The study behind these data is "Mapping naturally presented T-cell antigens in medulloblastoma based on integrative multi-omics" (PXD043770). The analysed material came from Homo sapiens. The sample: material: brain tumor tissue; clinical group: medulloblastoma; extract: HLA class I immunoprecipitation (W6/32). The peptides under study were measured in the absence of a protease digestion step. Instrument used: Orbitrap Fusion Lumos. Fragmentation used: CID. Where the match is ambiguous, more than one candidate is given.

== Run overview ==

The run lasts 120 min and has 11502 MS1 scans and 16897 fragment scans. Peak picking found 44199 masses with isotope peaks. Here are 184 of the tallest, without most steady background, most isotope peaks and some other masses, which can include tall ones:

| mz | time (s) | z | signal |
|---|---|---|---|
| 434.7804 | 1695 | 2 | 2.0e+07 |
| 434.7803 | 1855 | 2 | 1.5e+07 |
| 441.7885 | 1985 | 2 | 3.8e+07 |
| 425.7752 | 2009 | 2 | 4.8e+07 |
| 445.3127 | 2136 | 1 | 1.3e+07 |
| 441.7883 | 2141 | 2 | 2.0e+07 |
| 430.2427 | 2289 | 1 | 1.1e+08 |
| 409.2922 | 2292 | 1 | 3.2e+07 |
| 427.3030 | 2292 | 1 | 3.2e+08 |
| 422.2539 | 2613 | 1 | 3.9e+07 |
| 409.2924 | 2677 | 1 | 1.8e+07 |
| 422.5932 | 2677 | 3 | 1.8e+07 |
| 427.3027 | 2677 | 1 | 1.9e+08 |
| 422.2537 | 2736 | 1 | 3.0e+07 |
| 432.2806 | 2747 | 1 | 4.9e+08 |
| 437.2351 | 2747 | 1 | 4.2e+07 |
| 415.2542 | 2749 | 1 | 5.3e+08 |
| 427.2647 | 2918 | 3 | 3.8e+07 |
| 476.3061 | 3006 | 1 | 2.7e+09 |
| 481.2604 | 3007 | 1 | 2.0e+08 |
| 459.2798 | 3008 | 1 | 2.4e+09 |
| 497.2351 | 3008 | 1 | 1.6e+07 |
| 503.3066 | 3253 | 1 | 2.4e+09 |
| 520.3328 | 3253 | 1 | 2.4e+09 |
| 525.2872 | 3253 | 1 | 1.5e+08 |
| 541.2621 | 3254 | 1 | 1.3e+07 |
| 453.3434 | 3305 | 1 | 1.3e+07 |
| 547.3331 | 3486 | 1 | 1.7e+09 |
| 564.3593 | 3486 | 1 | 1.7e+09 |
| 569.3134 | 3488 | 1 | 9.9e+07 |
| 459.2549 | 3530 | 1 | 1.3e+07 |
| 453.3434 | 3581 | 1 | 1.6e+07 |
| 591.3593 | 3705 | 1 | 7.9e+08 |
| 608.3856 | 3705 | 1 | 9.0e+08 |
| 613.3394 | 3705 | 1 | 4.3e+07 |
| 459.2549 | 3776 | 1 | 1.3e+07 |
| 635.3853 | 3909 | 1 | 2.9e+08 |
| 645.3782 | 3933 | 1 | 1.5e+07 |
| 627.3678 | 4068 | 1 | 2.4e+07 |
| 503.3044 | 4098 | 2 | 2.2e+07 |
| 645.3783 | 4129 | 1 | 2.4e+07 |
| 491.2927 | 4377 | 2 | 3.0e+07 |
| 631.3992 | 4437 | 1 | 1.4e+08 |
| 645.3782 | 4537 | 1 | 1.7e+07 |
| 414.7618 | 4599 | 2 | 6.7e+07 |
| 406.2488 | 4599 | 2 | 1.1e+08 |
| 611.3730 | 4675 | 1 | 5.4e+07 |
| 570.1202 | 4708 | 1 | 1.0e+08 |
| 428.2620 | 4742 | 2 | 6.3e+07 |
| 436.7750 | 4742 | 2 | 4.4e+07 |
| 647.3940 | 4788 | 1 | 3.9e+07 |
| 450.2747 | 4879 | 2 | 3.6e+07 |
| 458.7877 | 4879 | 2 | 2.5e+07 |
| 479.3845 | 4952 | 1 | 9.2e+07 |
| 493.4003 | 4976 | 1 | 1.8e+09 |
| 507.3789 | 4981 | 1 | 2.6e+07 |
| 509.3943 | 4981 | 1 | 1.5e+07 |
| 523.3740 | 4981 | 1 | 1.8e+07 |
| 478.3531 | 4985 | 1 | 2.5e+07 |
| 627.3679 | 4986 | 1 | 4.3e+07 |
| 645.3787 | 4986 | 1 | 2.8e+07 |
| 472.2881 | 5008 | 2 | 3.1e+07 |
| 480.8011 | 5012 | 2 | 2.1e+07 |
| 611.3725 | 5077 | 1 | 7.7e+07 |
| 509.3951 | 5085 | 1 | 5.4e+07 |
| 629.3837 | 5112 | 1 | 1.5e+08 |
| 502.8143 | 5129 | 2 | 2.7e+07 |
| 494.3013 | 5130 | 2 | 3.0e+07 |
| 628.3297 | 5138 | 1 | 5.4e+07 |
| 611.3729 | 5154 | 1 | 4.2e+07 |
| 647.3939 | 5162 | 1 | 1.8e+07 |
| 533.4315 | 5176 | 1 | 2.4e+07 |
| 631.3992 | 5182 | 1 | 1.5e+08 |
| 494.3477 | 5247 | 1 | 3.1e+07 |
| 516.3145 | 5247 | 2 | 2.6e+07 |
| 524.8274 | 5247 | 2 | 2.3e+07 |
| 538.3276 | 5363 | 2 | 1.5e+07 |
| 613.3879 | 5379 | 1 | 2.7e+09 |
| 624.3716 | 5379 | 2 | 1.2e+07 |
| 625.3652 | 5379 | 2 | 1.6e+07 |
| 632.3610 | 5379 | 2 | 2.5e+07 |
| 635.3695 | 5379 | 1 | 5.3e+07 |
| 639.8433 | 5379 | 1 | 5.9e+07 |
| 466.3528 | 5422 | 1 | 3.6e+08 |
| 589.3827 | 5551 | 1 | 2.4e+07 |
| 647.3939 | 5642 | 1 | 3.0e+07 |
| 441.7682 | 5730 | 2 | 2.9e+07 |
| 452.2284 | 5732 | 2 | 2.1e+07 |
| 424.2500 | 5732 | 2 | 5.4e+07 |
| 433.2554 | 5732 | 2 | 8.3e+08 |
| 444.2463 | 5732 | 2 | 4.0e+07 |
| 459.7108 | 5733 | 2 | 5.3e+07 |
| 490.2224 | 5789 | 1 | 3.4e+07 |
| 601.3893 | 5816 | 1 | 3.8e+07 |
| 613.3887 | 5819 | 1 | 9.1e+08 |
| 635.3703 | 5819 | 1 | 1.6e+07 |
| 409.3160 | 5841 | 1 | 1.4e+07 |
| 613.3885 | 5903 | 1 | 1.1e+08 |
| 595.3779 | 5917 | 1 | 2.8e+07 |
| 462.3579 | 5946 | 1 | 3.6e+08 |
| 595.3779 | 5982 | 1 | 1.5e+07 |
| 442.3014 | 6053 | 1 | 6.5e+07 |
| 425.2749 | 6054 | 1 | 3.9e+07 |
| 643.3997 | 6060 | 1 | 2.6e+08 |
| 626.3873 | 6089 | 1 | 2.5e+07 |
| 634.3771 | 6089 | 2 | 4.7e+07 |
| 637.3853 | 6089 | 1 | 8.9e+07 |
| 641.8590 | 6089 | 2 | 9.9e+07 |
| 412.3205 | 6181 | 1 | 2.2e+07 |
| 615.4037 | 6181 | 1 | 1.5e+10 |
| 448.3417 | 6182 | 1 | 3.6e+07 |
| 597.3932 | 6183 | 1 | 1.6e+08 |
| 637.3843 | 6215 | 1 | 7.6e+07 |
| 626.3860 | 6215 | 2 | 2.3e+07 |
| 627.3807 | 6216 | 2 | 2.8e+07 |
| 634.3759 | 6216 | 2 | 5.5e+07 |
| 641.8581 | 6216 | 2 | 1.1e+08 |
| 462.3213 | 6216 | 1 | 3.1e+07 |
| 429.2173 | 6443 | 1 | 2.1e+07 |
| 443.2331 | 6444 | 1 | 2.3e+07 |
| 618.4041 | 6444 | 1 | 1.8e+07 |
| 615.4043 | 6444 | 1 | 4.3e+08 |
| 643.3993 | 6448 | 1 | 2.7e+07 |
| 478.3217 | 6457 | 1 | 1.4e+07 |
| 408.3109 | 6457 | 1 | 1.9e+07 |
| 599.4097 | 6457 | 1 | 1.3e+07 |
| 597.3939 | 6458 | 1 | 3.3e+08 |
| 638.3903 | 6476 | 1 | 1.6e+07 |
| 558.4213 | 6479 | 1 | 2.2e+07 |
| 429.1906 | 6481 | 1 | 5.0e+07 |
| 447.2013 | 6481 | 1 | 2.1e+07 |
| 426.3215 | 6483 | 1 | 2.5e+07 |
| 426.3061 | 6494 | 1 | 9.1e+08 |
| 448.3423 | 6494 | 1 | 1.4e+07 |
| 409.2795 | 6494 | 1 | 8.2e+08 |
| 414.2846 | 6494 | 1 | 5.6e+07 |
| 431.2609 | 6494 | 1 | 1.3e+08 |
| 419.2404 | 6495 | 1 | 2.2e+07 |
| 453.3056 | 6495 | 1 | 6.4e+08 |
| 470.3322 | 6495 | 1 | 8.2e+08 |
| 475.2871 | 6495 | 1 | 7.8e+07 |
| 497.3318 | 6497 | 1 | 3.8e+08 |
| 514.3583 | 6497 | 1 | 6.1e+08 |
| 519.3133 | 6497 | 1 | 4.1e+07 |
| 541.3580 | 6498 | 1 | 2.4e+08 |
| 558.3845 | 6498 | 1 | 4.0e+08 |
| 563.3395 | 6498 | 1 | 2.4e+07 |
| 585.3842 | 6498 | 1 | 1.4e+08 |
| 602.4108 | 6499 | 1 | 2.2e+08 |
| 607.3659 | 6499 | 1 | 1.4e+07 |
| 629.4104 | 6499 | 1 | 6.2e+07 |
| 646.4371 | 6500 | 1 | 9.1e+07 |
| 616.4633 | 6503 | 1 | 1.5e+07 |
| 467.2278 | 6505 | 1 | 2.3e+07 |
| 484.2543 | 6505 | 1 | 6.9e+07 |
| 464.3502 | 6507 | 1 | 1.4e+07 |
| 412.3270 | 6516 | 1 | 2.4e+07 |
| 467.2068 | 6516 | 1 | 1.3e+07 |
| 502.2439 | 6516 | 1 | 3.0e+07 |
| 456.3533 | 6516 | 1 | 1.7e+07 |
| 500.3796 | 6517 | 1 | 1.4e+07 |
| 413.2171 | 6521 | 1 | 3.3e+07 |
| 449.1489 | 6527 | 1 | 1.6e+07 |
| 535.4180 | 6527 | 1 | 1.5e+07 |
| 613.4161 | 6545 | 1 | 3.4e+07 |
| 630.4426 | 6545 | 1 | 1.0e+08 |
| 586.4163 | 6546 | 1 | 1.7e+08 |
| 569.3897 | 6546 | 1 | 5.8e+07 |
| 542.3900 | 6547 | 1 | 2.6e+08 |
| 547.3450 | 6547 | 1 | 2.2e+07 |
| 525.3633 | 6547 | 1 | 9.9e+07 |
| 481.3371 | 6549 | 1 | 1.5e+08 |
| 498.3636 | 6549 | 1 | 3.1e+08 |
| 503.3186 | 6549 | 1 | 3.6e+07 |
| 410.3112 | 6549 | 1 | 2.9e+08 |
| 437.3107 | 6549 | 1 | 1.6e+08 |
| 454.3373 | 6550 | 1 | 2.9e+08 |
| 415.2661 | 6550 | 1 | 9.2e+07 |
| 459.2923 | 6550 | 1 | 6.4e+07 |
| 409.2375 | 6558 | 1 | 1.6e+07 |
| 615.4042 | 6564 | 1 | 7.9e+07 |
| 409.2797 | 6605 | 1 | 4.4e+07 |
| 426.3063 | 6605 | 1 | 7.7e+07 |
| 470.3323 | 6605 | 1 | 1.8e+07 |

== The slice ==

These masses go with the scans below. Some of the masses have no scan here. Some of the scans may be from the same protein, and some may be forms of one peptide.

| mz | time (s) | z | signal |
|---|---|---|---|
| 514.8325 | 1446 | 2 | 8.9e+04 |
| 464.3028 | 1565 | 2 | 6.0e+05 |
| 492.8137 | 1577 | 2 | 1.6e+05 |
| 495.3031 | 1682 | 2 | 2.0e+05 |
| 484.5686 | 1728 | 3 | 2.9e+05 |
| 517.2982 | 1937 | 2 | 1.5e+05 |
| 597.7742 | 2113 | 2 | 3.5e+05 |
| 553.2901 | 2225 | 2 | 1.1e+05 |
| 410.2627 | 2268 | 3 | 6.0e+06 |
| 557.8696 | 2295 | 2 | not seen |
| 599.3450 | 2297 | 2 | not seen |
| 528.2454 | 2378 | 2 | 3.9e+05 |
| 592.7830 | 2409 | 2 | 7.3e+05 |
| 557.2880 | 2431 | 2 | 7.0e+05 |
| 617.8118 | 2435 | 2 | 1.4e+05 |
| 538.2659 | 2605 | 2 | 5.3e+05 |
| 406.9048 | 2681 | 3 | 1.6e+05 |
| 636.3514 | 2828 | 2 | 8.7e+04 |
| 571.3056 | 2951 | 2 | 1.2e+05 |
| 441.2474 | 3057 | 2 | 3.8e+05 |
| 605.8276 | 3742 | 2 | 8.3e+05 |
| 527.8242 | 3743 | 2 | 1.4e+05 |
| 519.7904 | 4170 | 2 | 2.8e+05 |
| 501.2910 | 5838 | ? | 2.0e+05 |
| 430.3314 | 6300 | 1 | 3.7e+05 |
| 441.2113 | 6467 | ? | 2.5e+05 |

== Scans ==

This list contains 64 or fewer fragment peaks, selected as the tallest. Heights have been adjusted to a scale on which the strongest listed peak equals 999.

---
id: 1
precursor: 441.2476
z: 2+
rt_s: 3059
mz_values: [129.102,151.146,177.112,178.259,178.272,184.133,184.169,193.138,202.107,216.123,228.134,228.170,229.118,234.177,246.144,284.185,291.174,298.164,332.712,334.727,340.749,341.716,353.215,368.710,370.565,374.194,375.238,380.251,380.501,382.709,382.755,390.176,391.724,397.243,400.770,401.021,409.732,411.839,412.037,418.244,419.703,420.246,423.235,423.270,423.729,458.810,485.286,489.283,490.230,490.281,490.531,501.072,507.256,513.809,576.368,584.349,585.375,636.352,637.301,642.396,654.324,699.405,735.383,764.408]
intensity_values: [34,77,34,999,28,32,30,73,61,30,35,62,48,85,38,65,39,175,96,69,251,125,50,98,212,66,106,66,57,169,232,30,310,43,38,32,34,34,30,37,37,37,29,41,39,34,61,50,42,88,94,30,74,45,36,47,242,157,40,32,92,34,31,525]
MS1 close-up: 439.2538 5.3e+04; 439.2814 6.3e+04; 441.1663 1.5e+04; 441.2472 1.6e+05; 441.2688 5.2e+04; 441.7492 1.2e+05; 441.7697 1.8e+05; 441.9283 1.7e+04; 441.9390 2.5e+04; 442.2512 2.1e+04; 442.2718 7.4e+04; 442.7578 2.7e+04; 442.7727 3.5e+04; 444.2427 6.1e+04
Match: KVFGGFQV [secure, 99%]
Source protein: Transcription factor HES-1 (HES1, Q14469)
Fragment ions: y2-H2O (228.134) | b2 (228.170) | y2-NH3 (229.118) | y2 (246.144) | b7-NH3 2+ (374.194) | b3 (375.238) | b7 2+ (382.709) | int. GGFQ (390.176) | b5 (489.283) | y5-NH3 (490.230) | y5 (507.256) | b6 (636.352) | y6-NH3 (637.301) | y6 (654.324) | b7 (764.408)

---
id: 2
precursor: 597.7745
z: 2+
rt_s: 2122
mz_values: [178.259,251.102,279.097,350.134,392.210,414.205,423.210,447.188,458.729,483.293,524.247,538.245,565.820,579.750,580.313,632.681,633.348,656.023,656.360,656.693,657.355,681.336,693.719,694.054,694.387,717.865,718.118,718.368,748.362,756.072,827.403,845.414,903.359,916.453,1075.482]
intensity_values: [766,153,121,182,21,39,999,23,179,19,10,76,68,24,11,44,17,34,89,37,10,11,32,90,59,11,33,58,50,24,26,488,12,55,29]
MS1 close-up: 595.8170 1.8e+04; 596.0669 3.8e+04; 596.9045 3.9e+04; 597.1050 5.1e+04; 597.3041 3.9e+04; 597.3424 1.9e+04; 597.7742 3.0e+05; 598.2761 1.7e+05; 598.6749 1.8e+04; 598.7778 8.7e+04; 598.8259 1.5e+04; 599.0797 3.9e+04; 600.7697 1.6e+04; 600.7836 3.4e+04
Match: DYAPPPRDYT [probable, 90%]
Source protein: RNA-binding motif protein, X chromosome (RBMX, P38159) (or a close relative)
Fragment ions: a2 (251.102) | b2 (279.097) | b3 (350.134) | y7-H2O 2+ (414.205) | y7 2+ (423.210) | b4 (447.188) | y8 2+ (458.729) | b9 2+ (538.245) | y6 (748.362) | y7-H2O (827.403) | y7 (845.414) | y8 (916.453) | b9 (1075.482)

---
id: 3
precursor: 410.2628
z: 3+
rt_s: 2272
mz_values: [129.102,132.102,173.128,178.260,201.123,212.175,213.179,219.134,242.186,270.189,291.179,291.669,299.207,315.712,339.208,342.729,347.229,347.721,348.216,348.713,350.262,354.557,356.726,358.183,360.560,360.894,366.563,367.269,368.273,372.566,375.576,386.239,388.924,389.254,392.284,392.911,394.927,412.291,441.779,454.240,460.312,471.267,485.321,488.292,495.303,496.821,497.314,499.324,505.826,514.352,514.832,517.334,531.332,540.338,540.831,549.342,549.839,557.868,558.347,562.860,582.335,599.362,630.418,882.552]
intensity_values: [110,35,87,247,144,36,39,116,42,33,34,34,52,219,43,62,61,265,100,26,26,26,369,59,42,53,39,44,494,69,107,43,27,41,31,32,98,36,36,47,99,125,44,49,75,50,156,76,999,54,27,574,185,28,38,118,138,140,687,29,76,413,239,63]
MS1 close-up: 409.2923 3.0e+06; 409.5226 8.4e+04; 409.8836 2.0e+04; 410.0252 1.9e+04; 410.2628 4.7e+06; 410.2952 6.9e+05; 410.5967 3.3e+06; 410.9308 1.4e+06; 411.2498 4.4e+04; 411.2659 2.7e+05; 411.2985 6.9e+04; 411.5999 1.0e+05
Match: NSRIKLGLKSL [uncertain, 50%]; alternatively NSRIKLGIKSL [uncertain, 50%]
The I/L forms fit the peaks equally well.
Source protein: Histone H1.4 (H1-4, P10412) (or a close relative)
Fragment ions, assuming the first: y1 (132.102) | y2-H2O (201.123) | y2 (219.134) | int. IK (242.186) | b5-H2O 2+ (291.179) | b5-NH3 2+ (291.669) | int. KLG (299.207) | y6 2+ (315.712) | y3 (347.229) | b6-H2O 2+ (347.721) | b6-NH3 2+ (348.216) | b6 2+ (356.726) | b3 (358.183) | int. GLKS (386.239) | int. IKLG (412.291) | b8 2+ (441.779) | b4-NH3 (454.240) | y4 (460.312) | b4 (471.267) | int. SRIK (485.321) | b9-H2O 2+ (496.821) | b9-NH3 2+ (497.314) | y5-H2O (499.324) | b9 2+ (505.826) | y9 2+ (514.352) | y5 (517.334) | b10-H2O 2+ (540.338) | b10-NH3 2+ (540.831) | b10 2+ (549.342) | b10 2+ 13C (549.839) | y10 2+ (557.868) | b5-NH3 (582.335) | b5 (599.362) | y6 (630.418) | b8 (882.552)

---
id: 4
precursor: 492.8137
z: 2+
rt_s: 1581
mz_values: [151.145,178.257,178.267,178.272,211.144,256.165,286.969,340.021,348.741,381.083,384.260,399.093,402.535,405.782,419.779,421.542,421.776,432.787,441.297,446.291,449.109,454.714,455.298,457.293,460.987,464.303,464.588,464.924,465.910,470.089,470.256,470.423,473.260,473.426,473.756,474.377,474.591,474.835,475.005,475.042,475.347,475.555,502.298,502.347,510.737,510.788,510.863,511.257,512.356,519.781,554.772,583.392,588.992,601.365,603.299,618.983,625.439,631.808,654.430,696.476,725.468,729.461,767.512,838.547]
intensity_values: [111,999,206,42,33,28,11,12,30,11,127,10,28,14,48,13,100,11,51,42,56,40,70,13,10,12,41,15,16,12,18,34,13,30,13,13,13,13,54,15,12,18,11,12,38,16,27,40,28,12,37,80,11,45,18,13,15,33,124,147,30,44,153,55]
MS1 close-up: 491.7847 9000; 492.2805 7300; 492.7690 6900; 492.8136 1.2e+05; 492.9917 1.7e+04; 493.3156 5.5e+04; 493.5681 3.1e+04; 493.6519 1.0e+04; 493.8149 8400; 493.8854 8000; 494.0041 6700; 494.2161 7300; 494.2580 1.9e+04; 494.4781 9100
Match: AALKKALAAAG [secure, 99%]
Source protein: Histone H1.4 (H1-4, P10412) (or a close relative)
Fragment ions: b3 (256.165) | b7 2+ (348.741) | b4 (384.260) | b9 2+ (419.779) | y9 2+ (421.776) | b10-H2O 2+ (446.291) | b10 2+ (455.298) | y10 2+ (457.293) | b5 (512.356) | b6 (583.392) | y7 (601.365) | b7 (696.476) | y8 (729.461) | b8 (767.512) | b9 (838.547)

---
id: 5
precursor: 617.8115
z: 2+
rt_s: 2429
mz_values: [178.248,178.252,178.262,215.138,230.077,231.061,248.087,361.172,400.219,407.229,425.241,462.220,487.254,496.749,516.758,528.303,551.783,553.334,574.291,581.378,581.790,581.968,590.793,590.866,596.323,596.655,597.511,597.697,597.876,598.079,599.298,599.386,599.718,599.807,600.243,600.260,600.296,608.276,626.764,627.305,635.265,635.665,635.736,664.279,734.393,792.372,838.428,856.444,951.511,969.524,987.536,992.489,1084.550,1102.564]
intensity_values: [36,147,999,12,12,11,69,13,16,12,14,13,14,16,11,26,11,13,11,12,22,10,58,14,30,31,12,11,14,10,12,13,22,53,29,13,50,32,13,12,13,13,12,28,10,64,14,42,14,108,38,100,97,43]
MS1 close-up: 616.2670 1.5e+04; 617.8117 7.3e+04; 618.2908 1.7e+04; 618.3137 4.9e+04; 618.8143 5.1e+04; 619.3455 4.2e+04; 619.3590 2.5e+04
Match: EISLKDSTLDN [secure, 99%]
Source protein: PC4 and SFRS1-interacting protein (PSIP1, O75475)
Fragment ions: a2 (215.138) | y2-H2O (230.077) | y2-NH3 (231.061) | y2 (248.087) | y3 (361.172) | b4-H2O (425.241) | y4 (462.220) | y9 2+ (496.749) | b10 2+ (551.783) | b5-H2O (553.334) | y6 (664.279) | y7 (792.372) | b8-H2O (856.444) | b9-H2O (969.524) | b9 (987.536) | y9 (992.489) | b10-H2O (1084.550) | b10 (1102.564)

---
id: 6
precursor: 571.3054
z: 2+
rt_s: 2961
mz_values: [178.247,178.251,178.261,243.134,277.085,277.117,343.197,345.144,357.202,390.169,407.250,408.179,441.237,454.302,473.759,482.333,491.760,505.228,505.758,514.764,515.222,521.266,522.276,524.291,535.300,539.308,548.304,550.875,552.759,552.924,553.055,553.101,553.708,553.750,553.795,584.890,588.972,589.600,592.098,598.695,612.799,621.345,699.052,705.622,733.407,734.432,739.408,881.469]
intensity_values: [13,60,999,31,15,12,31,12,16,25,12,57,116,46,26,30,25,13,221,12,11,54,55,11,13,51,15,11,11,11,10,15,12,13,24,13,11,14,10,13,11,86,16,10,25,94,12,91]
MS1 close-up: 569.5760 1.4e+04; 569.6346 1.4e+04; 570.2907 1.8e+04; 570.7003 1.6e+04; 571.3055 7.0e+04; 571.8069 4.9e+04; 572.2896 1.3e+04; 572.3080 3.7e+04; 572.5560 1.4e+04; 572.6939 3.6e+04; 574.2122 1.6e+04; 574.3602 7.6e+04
Match: RLHDVLM[Oxidation]EL [secure, 99%]
Source protein: Utrophin (UTRN, P46939)
Fragment ions: y2-H2O (243.134) | y3-H2O (390.169) | b3 (407.250) | y3 (408.179) | b7 2+ (441.237) | b8 2+ (505.758) | y4 (521.266) | b4 (522.276) | precursor-CH4SO 2+ (539.308) | b5 (621.345) | b6 (734.432) | b7 (881.469)

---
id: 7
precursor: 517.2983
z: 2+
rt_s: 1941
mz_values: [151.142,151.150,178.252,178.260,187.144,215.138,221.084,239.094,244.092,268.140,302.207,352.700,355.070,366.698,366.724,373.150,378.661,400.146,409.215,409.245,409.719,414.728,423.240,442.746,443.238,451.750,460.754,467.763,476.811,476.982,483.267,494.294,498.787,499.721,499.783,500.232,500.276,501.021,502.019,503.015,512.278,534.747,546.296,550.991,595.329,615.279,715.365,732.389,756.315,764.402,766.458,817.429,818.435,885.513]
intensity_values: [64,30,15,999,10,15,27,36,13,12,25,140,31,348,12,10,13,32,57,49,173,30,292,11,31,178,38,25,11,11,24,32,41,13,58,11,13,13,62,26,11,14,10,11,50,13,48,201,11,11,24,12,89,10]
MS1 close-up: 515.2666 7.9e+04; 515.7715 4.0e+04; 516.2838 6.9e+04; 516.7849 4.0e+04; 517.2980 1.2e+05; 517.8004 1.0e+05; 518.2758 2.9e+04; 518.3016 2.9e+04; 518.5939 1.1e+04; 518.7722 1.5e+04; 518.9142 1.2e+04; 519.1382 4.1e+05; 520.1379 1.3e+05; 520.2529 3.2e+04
Match: RLPNNHIGI [secure, 99%]
Source protein: Filamin-B (FLNB, O75369)
Fragment ions: y3 (302.207) | b6 2+ (366.698) | b7-NH3 2+ (414.728) | b7 2+ (423.240) | b8-H2O 2+ (442.746) | b8-NH3 2+ (443.238) | b8 2+ (451.750) | b5 (595.329) | b6-NH3 (715.365) | b6 (732.389) | y7 (764.402)

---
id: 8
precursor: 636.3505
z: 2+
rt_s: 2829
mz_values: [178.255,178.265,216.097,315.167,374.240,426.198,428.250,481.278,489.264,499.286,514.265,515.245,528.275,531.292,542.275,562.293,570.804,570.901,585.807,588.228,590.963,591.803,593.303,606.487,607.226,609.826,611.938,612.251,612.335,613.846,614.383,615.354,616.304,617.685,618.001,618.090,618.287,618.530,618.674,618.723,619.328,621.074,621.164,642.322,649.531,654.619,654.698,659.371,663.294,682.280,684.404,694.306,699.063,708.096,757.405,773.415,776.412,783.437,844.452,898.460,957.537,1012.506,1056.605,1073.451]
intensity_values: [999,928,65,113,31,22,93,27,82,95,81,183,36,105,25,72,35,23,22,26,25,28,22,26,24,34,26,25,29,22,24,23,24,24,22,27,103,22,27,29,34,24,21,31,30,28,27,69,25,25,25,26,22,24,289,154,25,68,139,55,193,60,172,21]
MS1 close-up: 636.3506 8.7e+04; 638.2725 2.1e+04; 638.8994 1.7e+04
Match: SQVLANGLDNKL [secure, 99%]
Source protein: Small ribosomal subunit protein uS13 (RPS18, P62269)
Fragment ions: b2 (216.097) | b3 (315.167) | y3 (374.240) | b4 (428.250) | b5-H2O (481.278) | y4 (489.264) | b5 (499.286) | b11-NH3 2+ (562.293) | b11 2+ (570.804) | y6 (659.371) | y7 (773.415) | b8 (783.437) | y8 (844.452) | b9 (898.460) | y9 (957.537) | b10 (1012.506) | y10 (1056.605)

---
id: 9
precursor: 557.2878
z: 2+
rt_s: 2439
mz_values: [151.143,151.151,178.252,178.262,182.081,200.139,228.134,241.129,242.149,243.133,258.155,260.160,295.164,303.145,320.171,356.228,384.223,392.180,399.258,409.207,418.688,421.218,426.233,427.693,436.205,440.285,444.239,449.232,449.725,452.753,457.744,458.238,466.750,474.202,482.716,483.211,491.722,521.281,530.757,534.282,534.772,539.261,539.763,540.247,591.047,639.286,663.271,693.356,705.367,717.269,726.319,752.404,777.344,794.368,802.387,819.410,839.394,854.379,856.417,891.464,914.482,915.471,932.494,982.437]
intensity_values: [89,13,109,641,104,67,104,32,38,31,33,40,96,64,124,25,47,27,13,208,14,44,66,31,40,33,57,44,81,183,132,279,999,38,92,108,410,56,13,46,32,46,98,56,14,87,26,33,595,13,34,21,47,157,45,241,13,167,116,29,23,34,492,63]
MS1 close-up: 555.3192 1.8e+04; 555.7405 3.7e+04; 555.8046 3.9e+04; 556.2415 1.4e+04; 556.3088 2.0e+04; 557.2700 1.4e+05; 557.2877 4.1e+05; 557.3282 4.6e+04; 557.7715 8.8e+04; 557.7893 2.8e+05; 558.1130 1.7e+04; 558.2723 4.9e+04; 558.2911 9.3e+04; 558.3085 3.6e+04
Match: TRYQGVNLY [secure, 99%]
Source protein: Polyadenylate-binding protein 1 (PABPC1, P11940)
Fragment ions: y1 (182.081) | int. NL-CO (200.139) | int. NL (228.134) | b2-NH3 (241.129) | b2 (258.155) | y2 (295.164) | int. GVNL (384.223) | y3-NH3 (392.180) | y3 (409.207) | b3 (421.218) | b8-H2O 2+ (457.744) | b8-NH3 2+ (458.238) | b8 2+ (466.750) | y6 (693.356) | b6 (705.367) | b7-NH3 (802.387) | b7 (819.410) | y7-NH3 (839.394) | y7 (856.417) | b8-H2O (914.482) | b8-NH3 (915.471) | b8 (932.494)
Probably mixed in: YRFGDSQQL, 2+, precursor 557.27. Ions: y2 (260.160) | b2 (320.171) | b5 (639.286) | b6 (726.319) | y7 (794.368) | b7 (854.379) | b8 (982.437)

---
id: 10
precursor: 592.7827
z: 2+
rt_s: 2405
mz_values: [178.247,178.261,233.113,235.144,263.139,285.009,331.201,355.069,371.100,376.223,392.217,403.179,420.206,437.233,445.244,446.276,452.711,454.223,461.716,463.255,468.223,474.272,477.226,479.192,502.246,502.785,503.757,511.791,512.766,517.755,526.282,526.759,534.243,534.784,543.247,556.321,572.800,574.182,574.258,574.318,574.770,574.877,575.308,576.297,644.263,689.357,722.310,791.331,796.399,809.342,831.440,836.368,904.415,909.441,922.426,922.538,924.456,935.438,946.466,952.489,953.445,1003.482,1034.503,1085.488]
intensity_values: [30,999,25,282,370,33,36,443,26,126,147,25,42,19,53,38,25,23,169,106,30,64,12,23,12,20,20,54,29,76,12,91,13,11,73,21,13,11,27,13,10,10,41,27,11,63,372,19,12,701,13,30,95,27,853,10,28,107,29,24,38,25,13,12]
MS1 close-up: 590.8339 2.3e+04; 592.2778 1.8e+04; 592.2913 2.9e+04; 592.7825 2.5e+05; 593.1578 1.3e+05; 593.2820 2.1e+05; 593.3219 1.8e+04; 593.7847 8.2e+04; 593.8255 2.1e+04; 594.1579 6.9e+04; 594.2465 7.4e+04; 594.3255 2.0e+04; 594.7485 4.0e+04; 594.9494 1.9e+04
Match: VYLSPRDDGY [secure, 99%]
Source protein: RNA-binding motif protein, X chromosome (RBMX, P38159) (or a close relative)
Fragment ions: a2 (235.144) | b2 (263.139) | b3 (376.223) | b4-H2O (445.244) | y8-H2O 2+ (452.711) | y8 2+ (461.716) | b4 (463.255) | b9 2+ (502.246) | y9-H2O 2+ (534.243) | y9 2+ (543.247) | y6 (722.310) | y7-H2O (791.331) | y7 (809.342) | b7 (831.440) | y8-H2O (904.415) | y8 (922.426) | b8 (946.466) | b9 (1003.482) | y9 (1085.488)

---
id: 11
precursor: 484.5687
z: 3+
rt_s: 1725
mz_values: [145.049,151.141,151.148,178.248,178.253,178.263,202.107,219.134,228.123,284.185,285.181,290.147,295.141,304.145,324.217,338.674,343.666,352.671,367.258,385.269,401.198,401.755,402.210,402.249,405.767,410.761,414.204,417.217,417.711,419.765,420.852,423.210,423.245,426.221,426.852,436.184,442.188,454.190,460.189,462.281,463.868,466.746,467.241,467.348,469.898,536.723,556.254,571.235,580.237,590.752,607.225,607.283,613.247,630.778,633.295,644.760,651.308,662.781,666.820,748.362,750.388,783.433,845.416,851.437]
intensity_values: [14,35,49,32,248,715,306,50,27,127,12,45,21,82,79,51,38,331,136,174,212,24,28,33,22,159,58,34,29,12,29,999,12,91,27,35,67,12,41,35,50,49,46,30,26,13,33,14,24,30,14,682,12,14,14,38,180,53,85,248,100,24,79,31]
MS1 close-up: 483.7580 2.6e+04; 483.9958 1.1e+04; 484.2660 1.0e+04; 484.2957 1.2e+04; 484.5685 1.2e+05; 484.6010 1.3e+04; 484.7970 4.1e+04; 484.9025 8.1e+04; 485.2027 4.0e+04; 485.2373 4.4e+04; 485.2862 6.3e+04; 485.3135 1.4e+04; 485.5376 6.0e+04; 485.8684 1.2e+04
Compared with scan 2, this peptide measures about 257.15 Da heavier. Shared peaks include that scan's y6, y7 and y7 2+. Moved by the same mass, divided by the ion's charge: that scan's b3 to 607.283 (b5 here), b9 2+ to 666.820 (b11 2+ here).
Match: TRDYAPPPRDYT [probable, 90%]
Source protein: RNA-binding motif protein, X chromosome (RBMX, P38159) (or a close relative)
Fragment ions: b5-H2O 2+ (295.141) | b5 2+ (304.145) | b6-H2O 2+ (343.666) | b6 2+ (352.671) | b7 2+ (401.198) | y7-H2O 2+ (414.204) | y7 2+ (423.210) | b5 (607.283) | y5-H2O (633.295) | y5 (651.308) | b11 2+ (666.820) | y6 (748.362) | y7 (845.416)

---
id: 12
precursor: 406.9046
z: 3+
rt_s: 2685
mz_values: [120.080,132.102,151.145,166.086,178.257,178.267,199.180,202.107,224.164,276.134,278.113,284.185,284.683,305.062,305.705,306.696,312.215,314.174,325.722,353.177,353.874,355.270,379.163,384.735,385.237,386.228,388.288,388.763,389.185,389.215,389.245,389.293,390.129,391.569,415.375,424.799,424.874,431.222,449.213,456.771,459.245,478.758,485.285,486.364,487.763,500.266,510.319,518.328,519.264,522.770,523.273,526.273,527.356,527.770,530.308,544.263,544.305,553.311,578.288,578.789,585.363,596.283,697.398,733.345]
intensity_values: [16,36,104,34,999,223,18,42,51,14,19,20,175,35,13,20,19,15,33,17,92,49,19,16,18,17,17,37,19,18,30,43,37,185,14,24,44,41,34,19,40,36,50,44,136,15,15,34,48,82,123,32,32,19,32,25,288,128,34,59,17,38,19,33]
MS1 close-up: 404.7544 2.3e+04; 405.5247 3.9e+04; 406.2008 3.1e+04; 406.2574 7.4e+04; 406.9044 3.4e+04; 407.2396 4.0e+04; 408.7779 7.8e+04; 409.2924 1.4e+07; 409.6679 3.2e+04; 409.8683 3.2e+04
Match: REYFHKLLI [secure, 99%]
Source protein: WD repeat-containing protein 7 (WDR7, Q9Y4E6)
Fragment ions: immonium F (120.080) | y1 (132.102) | y5 2+ (312.215) | b6 2+ (431.222) | b3 (449.213) | b7-H2O 2+ (478.758) | y4 (486.364) | b7 2+ (487.763) | b8 2+ (544.305) | b4 (596.283) | b5 (733.345)

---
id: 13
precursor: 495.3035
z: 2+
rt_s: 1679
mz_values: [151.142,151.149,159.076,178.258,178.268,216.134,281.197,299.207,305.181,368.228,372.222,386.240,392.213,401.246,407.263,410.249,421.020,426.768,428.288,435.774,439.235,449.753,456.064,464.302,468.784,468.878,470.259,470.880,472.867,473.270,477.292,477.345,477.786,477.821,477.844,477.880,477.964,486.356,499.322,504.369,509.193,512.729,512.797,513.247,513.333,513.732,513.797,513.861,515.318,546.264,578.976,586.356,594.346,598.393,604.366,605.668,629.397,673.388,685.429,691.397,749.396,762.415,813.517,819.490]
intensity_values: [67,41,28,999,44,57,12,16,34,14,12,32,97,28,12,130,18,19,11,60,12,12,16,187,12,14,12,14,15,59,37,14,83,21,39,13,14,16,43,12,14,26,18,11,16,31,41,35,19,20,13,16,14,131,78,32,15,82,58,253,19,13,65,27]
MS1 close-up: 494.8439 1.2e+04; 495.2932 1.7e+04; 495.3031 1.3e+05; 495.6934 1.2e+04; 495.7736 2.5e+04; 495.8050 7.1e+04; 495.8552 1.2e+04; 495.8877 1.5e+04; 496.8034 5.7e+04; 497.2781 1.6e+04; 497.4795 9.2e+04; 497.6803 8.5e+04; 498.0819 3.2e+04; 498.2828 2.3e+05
Match: GLKSLVSKGT [uncertain, 50%]; alternatively GIKSLVSKGT [uncertain, 50%]
The I/L forms fit the peaks equally well.
Source protein: Histone H1.4 (H1-4, P10412) (or a close relative)
Fragment ions, assuming the first: y2-H2O (159.076) | b3-H2O (281.197) | b3 (299.207) | y3 (305.181) | b4-H2O (368.228) | int. VSKG (372.222) | b4 (386.240) | y4 (392.213) | y8-H2O 2+ (401.246) | b8 2+ (407.263) | y8 2+ (410.249) | b9-H2O 2+ (426.768) | int. KSLV (428.288) | b9 2+ (435.774) | y5-H2O (473.270) | b5 (499.322) | y6-H2O (586.356) | b6 (598.393) | y6 (604.366) | y7-H2O (673.388) | b7 (685.429) | y7 (691.397) | b8 (813.517) | y8 (819.490)

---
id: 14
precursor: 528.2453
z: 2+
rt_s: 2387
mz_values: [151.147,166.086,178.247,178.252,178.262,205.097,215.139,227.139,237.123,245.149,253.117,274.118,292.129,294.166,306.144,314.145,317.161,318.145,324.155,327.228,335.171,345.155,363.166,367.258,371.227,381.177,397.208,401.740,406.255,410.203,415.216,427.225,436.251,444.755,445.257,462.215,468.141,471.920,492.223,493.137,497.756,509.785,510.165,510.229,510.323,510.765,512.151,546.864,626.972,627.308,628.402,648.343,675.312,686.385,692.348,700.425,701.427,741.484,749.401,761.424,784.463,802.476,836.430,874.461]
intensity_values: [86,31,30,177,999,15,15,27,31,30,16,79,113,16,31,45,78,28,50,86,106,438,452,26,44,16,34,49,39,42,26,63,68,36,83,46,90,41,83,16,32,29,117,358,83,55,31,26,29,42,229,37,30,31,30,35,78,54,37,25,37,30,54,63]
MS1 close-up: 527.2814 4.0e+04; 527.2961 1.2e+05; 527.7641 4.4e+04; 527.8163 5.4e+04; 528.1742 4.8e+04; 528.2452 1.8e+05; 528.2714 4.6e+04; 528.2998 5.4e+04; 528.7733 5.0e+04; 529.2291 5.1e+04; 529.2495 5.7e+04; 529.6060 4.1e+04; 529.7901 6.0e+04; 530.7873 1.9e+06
Match: EIM[Oxidation]REGSAF [probable, 95%]
Source protein: Double-strand-break repair protein rad21 homolog (RAD21, O60216)
Fragment ions: y1 (166.086) | a2 (215.139) | y2 (237.123) | y3-H2O (306.144) | y3 (324.155) | y4-H2O (363.166) | y4 (381.177) | b5 (675.312)

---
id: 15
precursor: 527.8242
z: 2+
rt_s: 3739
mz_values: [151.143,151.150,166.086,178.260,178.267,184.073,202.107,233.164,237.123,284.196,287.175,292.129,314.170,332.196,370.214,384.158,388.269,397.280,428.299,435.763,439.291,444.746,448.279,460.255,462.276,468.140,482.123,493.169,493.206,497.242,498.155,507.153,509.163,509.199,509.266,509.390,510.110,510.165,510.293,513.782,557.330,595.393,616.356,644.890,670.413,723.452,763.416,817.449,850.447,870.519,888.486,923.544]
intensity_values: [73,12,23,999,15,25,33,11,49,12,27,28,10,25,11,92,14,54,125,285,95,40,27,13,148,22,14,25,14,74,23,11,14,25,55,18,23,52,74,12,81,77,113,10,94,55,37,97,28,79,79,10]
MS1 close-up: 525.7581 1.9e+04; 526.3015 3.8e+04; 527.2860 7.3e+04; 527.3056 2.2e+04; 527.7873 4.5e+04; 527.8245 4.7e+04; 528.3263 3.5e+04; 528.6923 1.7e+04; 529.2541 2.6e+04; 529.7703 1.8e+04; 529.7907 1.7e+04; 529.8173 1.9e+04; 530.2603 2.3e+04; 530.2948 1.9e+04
Match: ALFQRPPLI [secure, 99%]
Source protein: H/ACA ribonucleoprotein complex subunit DKC1 (DKC1, O60832)
Fragment ions: b3 (332.196) | y7 2+ (435.763) | y4 (439.291) | b4 (460.255) | b8 2+ (462.276) | y5 (595.393) | b5 (616.356) | y6 (723.452) | y7 (870.519) | b8 (923.544)
Probably mixed in: KITDVIM[Oxidation]AF, 2+, precursor 527.29. Ions: y1 (166.086) | y2 (237.123) | y3 (384.158) | y4 (497.242) | b5 (557.330) | b6 (670.413) | b7 (817.449) | b8 (888.486)

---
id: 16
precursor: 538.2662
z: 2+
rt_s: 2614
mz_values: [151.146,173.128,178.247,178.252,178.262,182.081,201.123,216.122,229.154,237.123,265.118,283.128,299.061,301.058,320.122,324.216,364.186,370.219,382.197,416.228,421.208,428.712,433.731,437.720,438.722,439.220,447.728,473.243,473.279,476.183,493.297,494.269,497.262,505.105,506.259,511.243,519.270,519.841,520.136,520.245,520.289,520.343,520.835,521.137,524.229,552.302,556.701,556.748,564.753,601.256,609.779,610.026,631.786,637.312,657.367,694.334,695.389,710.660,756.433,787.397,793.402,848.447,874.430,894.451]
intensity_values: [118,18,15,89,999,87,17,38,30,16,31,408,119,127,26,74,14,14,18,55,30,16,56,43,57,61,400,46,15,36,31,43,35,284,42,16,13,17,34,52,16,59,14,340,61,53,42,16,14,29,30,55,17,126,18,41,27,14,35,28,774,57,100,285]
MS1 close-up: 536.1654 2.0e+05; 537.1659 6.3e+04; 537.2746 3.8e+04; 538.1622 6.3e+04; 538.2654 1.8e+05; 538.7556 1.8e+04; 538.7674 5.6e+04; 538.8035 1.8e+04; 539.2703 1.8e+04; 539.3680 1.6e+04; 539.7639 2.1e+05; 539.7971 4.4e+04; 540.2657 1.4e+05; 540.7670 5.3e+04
Match: GRYM[Oxidation]IGVTY [secure, 99%]
Source protein: Filamin-B (FLNB, O75369)
Fragment ions: int. VT-CO (173.128) | y1 (182.081) | int. VT (201.123) | y2-H2O (265.118) | y2 (283.128) | y3-H2O (364.186) | y3 (382.197) | y4-H2O (421.208) | b8-H2O 2+ (438.722) | y4 (439.220) | b8 2+ (447.728) | b4 (524.229) | y5 (552.302) | b5 (637.312) | b6 (694.334) | b7 (793.402) | b8 (894.451)

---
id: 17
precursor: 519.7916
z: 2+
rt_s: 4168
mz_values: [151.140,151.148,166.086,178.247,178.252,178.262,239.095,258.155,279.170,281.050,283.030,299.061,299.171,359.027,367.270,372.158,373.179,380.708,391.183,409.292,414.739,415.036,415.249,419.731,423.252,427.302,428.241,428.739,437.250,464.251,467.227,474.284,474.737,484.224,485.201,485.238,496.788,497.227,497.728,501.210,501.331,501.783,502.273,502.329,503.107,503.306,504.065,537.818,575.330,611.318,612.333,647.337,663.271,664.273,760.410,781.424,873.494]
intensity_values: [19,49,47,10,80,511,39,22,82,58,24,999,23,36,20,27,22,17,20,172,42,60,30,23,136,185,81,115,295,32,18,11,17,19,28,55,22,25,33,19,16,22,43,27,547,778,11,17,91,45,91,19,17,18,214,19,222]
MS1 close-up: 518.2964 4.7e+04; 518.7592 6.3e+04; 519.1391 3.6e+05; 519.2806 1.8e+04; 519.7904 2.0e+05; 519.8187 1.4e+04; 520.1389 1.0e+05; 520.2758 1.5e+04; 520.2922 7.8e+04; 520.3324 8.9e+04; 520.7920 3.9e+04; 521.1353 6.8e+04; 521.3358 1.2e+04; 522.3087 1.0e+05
Match: TRGLFGQLF [secure, 99%]
Source protein: Ubiquitin-like modifier-activating enzyme 1 (UBA1, P22314)
Fragment ions: y1 (166.086) | b2 (258.155) | y2 (279.170) | int. GQL (299.171) | b7 2+ (380.708) | b8-H2O 2+ (428.241) | b8-NH3 2+ (428.739) | b8 2+ (437.250) | y4 (464.251) | int. RGLF (474.284) | b5 (575.330) | y5 (611.318) | b7 (760.410) | y7 (781.424) | b8 (873.494)

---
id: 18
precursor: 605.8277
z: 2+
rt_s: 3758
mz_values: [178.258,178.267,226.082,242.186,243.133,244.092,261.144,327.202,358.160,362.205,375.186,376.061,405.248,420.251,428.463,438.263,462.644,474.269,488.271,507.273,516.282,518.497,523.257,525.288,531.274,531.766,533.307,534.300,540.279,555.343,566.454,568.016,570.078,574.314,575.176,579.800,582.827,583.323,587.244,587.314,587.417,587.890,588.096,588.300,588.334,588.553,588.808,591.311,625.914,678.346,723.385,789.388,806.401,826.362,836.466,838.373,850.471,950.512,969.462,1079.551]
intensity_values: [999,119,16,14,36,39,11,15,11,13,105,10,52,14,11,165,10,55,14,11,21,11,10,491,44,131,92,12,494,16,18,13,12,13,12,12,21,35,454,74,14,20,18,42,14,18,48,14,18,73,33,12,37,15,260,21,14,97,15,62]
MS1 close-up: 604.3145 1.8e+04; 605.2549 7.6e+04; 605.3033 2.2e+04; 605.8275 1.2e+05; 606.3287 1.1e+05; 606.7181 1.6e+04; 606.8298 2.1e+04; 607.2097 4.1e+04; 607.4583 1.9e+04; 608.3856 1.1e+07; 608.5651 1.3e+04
Match: NFLKYGLNEL [probable, 85%]
Source protein: ATP-binding cassette sub-family D member 3 (ABCD3, P28288)
Fragment ions: y2-H2O (243.133) | y2 (261.144) | y3-NH3 (358.160) | y3 (375.186) | int. LKY (405.248) | y4 (488.271) | b9-H2O 2+ (531.274) | b9-NH3 2+ (531.766) | b9 2+ (540.279) | b6 (723.385) | b7 (836.466) | b8 (950.512) | b9 (1079.551)

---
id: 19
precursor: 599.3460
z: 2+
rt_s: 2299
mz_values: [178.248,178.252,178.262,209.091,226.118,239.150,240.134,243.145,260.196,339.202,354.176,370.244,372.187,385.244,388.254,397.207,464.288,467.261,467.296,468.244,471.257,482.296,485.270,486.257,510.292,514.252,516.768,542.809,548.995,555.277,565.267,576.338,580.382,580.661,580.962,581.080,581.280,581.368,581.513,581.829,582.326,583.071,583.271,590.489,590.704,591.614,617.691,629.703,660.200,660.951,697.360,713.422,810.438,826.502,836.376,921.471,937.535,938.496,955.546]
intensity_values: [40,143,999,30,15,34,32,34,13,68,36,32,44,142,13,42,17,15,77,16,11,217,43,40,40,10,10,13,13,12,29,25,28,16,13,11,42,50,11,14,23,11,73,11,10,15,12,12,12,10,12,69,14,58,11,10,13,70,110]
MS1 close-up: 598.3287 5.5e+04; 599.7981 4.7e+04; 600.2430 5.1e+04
Match: NKELDPIQKL [secure, 99%]
Source protein: ATP synthase peripheral stalk subunit F6, mitochondrial (ATP5PF, P18859)
Fragment ions: b2-NH3 (226.118) | b2 (243.145) | y2 (260.196) | int. PIQ (339.202) | b3-H2O (354.176) | y3-H2O (370.244) | b3 (372.187) | y3 (388.254) | b7-NH3 2+ (397.207) | b4-H2O (467.261) | int. PIQK (467.296) | b4-NH3 (468.244) | b4 (485.270) | int. KELD (486.257) | y5-NH3 (581.368) | b5-NH3 (583.271) | y6 (713.422) | b7 (810.438) | y7 (826.502) | b8-NH3 (921.471) | y8-H2O (937.535) | b8 (938.496) | y8 (955.546)

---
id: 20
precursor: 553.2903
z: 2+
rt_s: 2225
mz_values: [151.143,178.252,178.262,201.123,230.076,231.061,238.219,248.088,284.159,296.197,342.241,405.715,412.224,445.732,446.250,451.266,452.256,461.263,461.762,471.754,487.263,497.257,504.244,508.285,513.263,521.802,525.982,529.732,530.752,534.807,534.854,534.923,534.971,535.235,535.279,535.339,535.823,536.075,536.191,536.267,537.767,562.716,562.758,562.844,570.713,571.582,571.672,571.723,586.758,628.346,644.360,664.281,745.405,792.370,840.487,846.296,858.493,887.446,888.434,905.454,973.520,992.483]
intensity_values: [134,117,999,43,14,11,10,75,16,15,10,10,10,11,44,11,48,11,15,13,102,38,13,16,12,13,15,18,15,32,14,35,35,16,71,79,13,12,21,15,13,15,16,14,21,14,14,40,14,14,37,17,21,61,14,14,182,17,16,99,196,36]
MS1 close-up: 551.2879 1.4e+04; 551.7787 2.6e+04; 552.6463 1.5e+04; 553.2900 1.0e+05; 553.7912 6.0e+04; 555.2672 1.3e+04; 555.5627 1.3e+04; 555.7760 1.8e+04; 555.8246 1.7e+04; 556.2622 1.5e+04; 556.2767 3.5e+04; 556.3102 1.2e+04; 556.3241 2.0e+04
Against scan 5, the neutral mass is about 129.04 Da lighter. Recurring here: that scan's y2, y6, y7 and y9. Shifted by that mass, divided by the ion's charge: scan 5's b9 to 858.493 (b8 here), b10 to 973.520 (b9 here), b10 2+ to 487.263 (b9 2+ here).
Match: ISLKDSTLDN [secure, 99%]
Source protein: PC4 and SFRS1-interacting protein (PSIP1, O75475)
Fragment ions: b2 (201.123) | y2-H2O (230.076) | y2-NH3 (231.061) | y2 (248.088) | b3-H2O (296.197) | b9 2+ (487.263) | b6 (644.360) | y6 (664.281) | b7 (745.405) | y7 (792.370) | b8-H2O (840.487) | b8 (858.493) | y8-H2O (887.446) | y8-NH3 (888.434) | y8 (905.454) | b9 (973.520) | y9 (992.483)

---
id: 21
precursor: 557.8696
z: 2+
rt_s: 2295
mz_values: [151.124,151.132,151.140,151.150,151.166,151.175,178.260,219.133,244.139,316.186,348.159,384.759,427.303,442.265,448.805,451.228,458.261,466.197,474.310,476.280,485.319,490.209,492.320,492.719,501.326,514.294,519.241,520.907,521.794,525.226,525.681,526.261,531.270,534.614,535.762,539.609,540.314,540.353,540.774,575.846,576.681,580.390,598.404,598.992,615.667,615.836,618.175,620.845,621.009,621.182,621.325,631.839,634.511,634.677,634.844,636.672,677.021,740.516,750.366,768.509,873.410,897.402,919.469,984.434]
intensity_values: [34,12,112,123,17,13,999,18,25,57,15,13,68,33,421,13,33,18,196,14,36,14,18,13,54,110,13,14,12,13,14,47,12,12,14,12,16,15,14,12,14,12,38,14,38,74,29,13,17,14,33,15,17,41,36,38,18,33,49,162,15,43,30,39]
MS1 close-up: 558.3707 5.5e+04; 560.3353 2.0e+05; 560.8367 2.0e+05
Match: SRIKLGLKSL [uncertain, 50%]; alternatively SRIKLGIKSL [uncertain, 50%]
The I/L forms fit the peaks equally well.
Source protein: Histone H1.4 (H1-4, P10412) (or a close relative)
Fragment ions, assuming the first: y2 (219.133) | b2 (244.139) | b7 2+ (384.759) | b8 2+ (448.805) | b4 (485.319) | b9 2+ (492.320) | b5-H2O (580.390) | b5 (598.404) | a7 (740.516) | b7 (768.509)

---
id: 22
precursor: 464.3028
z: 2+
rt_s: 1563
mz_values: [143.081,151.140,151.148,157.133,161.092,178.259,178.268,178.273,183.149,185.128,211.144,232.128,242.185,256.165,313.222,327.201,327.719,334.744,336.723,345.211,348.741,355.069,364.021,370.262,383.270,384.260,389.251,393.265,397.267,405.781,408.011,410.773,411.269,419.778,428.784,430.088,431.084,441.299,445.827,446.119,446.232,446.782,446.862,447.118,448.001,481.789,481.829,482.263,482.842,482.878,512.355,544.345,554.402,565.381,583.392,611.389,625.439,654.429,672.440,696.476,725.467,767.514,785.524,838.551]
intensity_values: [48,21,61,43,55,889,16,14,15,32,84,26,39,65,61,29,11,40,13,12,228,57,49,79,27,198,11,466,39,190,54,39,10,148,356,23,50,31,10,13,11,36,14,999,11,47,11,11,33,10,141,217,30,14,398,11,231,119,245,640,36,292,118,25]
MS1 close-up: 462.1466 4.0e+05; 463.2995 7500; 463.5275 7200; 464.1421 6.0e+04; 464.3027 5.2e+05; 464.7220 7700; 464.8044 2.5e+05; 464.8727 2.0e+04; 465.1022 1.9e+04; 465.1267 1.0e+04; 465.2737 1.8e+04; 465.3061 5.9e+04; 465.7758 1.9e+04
Compared with scan 4, the neutral mass is about 57.02 Da lighter. Recurring here: scan 4's b4, b5, b6, b7, b7 2+, b8, b9 and b9 2+. Moved by the same mass, divided by the ion's charge: scan 4's y7 to 544.345 (y6 here), y8 to 672.440 (y7 here), y9 2+ to 393.265 (y8 2+ here), y10 2+ to 428.784 (y9 2+ here).
Match: AALKKALAAA [secure, 99%]
Source protein: Histone H1.4 (H1-4, P10412) (or a close relative)
Fragment ions: b2 (143.081) | int. AL-CO (157.133) | y2 (161.092) | int. AL (185.128) | y3 (232.128) | int. LK (242.185) | b3 (256.165) | int. ALK (313.222) | y4-H2O (327.201) | y7 2+ (336.723) | y4 (345.211) | b7 2+ (348.741) | b4 (384.260) | y8 2+ (393.265) | b9-H2O 2+ (410.773) | b9-NH3 2+ (411.269) | b9 2+ (419.778) | y9 2+ (428.784) | b5 (512.355) | y6 (544.345) | b6-H2O (565.381) | b6 (583.392) | y7 (672.440) | b7 (696.476) | b8 (767.514) | y8 (785.524) | b9 (838.551)

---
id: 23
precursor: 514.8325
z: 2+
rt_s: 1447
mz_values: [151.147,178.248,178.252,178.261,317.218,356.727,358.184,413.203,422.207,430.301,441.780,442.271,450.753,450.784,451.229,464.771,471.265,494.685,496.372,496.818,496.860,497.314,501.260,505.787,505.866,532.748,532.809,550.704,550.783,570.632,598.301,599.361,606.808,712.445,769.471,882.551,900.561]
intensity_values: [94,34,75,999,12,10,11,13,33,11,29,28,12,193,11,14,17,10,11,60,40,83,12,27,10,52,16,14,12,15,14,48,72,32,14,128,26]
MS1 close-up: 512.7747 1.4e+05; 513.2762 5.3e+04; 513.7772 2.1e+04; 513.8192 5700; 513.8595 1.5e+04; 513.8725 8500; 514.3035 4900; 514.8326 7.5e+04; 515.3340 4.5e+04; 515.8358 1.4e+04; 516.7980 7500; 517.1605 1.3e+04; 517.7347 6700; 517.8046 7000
Match: NSRIKLGLK [uncertain, 45%]; alternatively NSRIKLGIK [uncertain, 45%]
The I/L forms fit the peaks equally well.
Source protein: Histone H1.4 (H1-4, P10412) (or a close relative)
Fragment ions, assuming the first: y3 (317.218) | b6 2+ (356.727) | b3 (358.184) | y4 (430.301) | b8 2+ (441.780) | b4 (471.265) | b5 (599.361) | b6 (712.445) | b7 (769.471) | b8 (882.551)

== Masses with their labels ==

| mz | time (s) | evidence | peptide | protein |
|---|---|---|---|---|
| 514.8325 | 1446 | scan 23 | NSRIKLGLK (I or L uncertain) | H1-4 (or a close relative) |
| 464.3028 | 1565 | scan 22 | AALKKALAAA | H1-4 (or a close relative) |
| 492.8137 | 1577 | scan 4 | AALKKALAAAG | H1-4 (or a close relative) |
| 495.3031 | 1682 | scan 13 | GLKSLVSKGT (I or L uncertain) | H1-4 (or a close relative) |
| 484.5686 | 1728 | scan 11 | TRDYAPPPRDYT | RBMX (or a close relative) |
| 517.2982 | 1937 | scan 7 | RLPNNHIGI | FLNB |
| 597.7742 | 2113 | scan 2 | DYAPPPRDYT | RBMX (or a close relative) |
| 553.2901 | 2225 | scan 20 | ISLKDSTLDN | PSIP1 |
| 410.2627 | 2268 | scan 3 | NSRIKLGLKSL (I or L uncertain) | H1-4 (or a close relative) |
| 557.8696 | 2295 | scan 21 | SRIKLGLKSL (I or L uncertain) | H1-4 (or a close relative) |
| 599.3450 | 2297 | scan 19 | NKELDPIQKL | ATP5PF |
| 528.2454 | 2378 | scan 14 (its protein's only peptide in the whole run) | EIM[Oxidation]REGSAF | RAD21 (rests on one peptide) |
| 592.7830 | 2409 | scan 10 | VYLSPRDDGY | RBMX (or a close relative) |
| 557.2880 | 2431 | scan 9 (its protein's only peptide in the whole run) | TRYQGVNLY | PABPC1 (rests on one peptide) |
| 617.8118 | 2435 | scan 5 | EISLKDSTLDN | PSIP1 |
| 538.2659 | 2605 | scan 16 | GRYM[Oxidation]IGVTY | FLNB |
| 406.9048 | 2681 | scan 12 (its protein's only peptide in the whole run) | REYFHKLLI | WDR7 (rests on one peptide) |
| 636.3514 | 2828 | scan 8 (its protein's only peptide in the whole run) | SQVLANGLDNKL | RPS18 (rests on one peptide) |
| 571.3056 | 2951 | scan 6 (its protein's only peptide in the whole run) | RLHDVLM[Oxidation]EL | UTRN (rests on one peptide) |
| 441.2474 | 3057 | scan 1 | KVFGGFQV | HES1 |
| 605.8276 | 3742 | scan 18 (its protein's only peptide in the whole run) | NFLKYGLNEL | ABCD3 (rests on one peptide) |
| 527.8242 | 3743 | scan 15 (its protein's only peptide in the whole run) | ALFQRPPLI | DKC1 (rests on one peptide) |
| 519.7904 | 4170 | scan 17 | TRGLFGQLF | UBA1 |
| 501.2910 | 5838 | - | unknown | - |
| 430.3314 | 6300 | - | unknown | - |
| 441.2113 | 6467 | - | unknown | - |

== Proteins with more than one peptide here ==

- Scans 2, 10 and 11: 3 peptides of RNA-binding motif protein, X chromosome (RBMX, P38159). These scans cover residues 205-214 and 231-242 of its 391 residues. Each could also come from a close relative.
- Scans 3, 4, 13, 21, 22 and 23: 6 peptides of Histone H1.4 (H1-4, P10412). These scans cover residues 60-70 and 77-92 of its 219 residues. Each could also come from a close relative.
- Scans 5 and 20: 2 peptides of PC4 and SFRS1-interacting protein (PSIP1, O75475). These scans cover residues 520-530 of its 530 residues.
- Scans 7 and 16: 2 peptides of Filamin-B (FLNB, O75369). These scans cover residues 1586-1594 and 1956-1964 of its 2602 residues.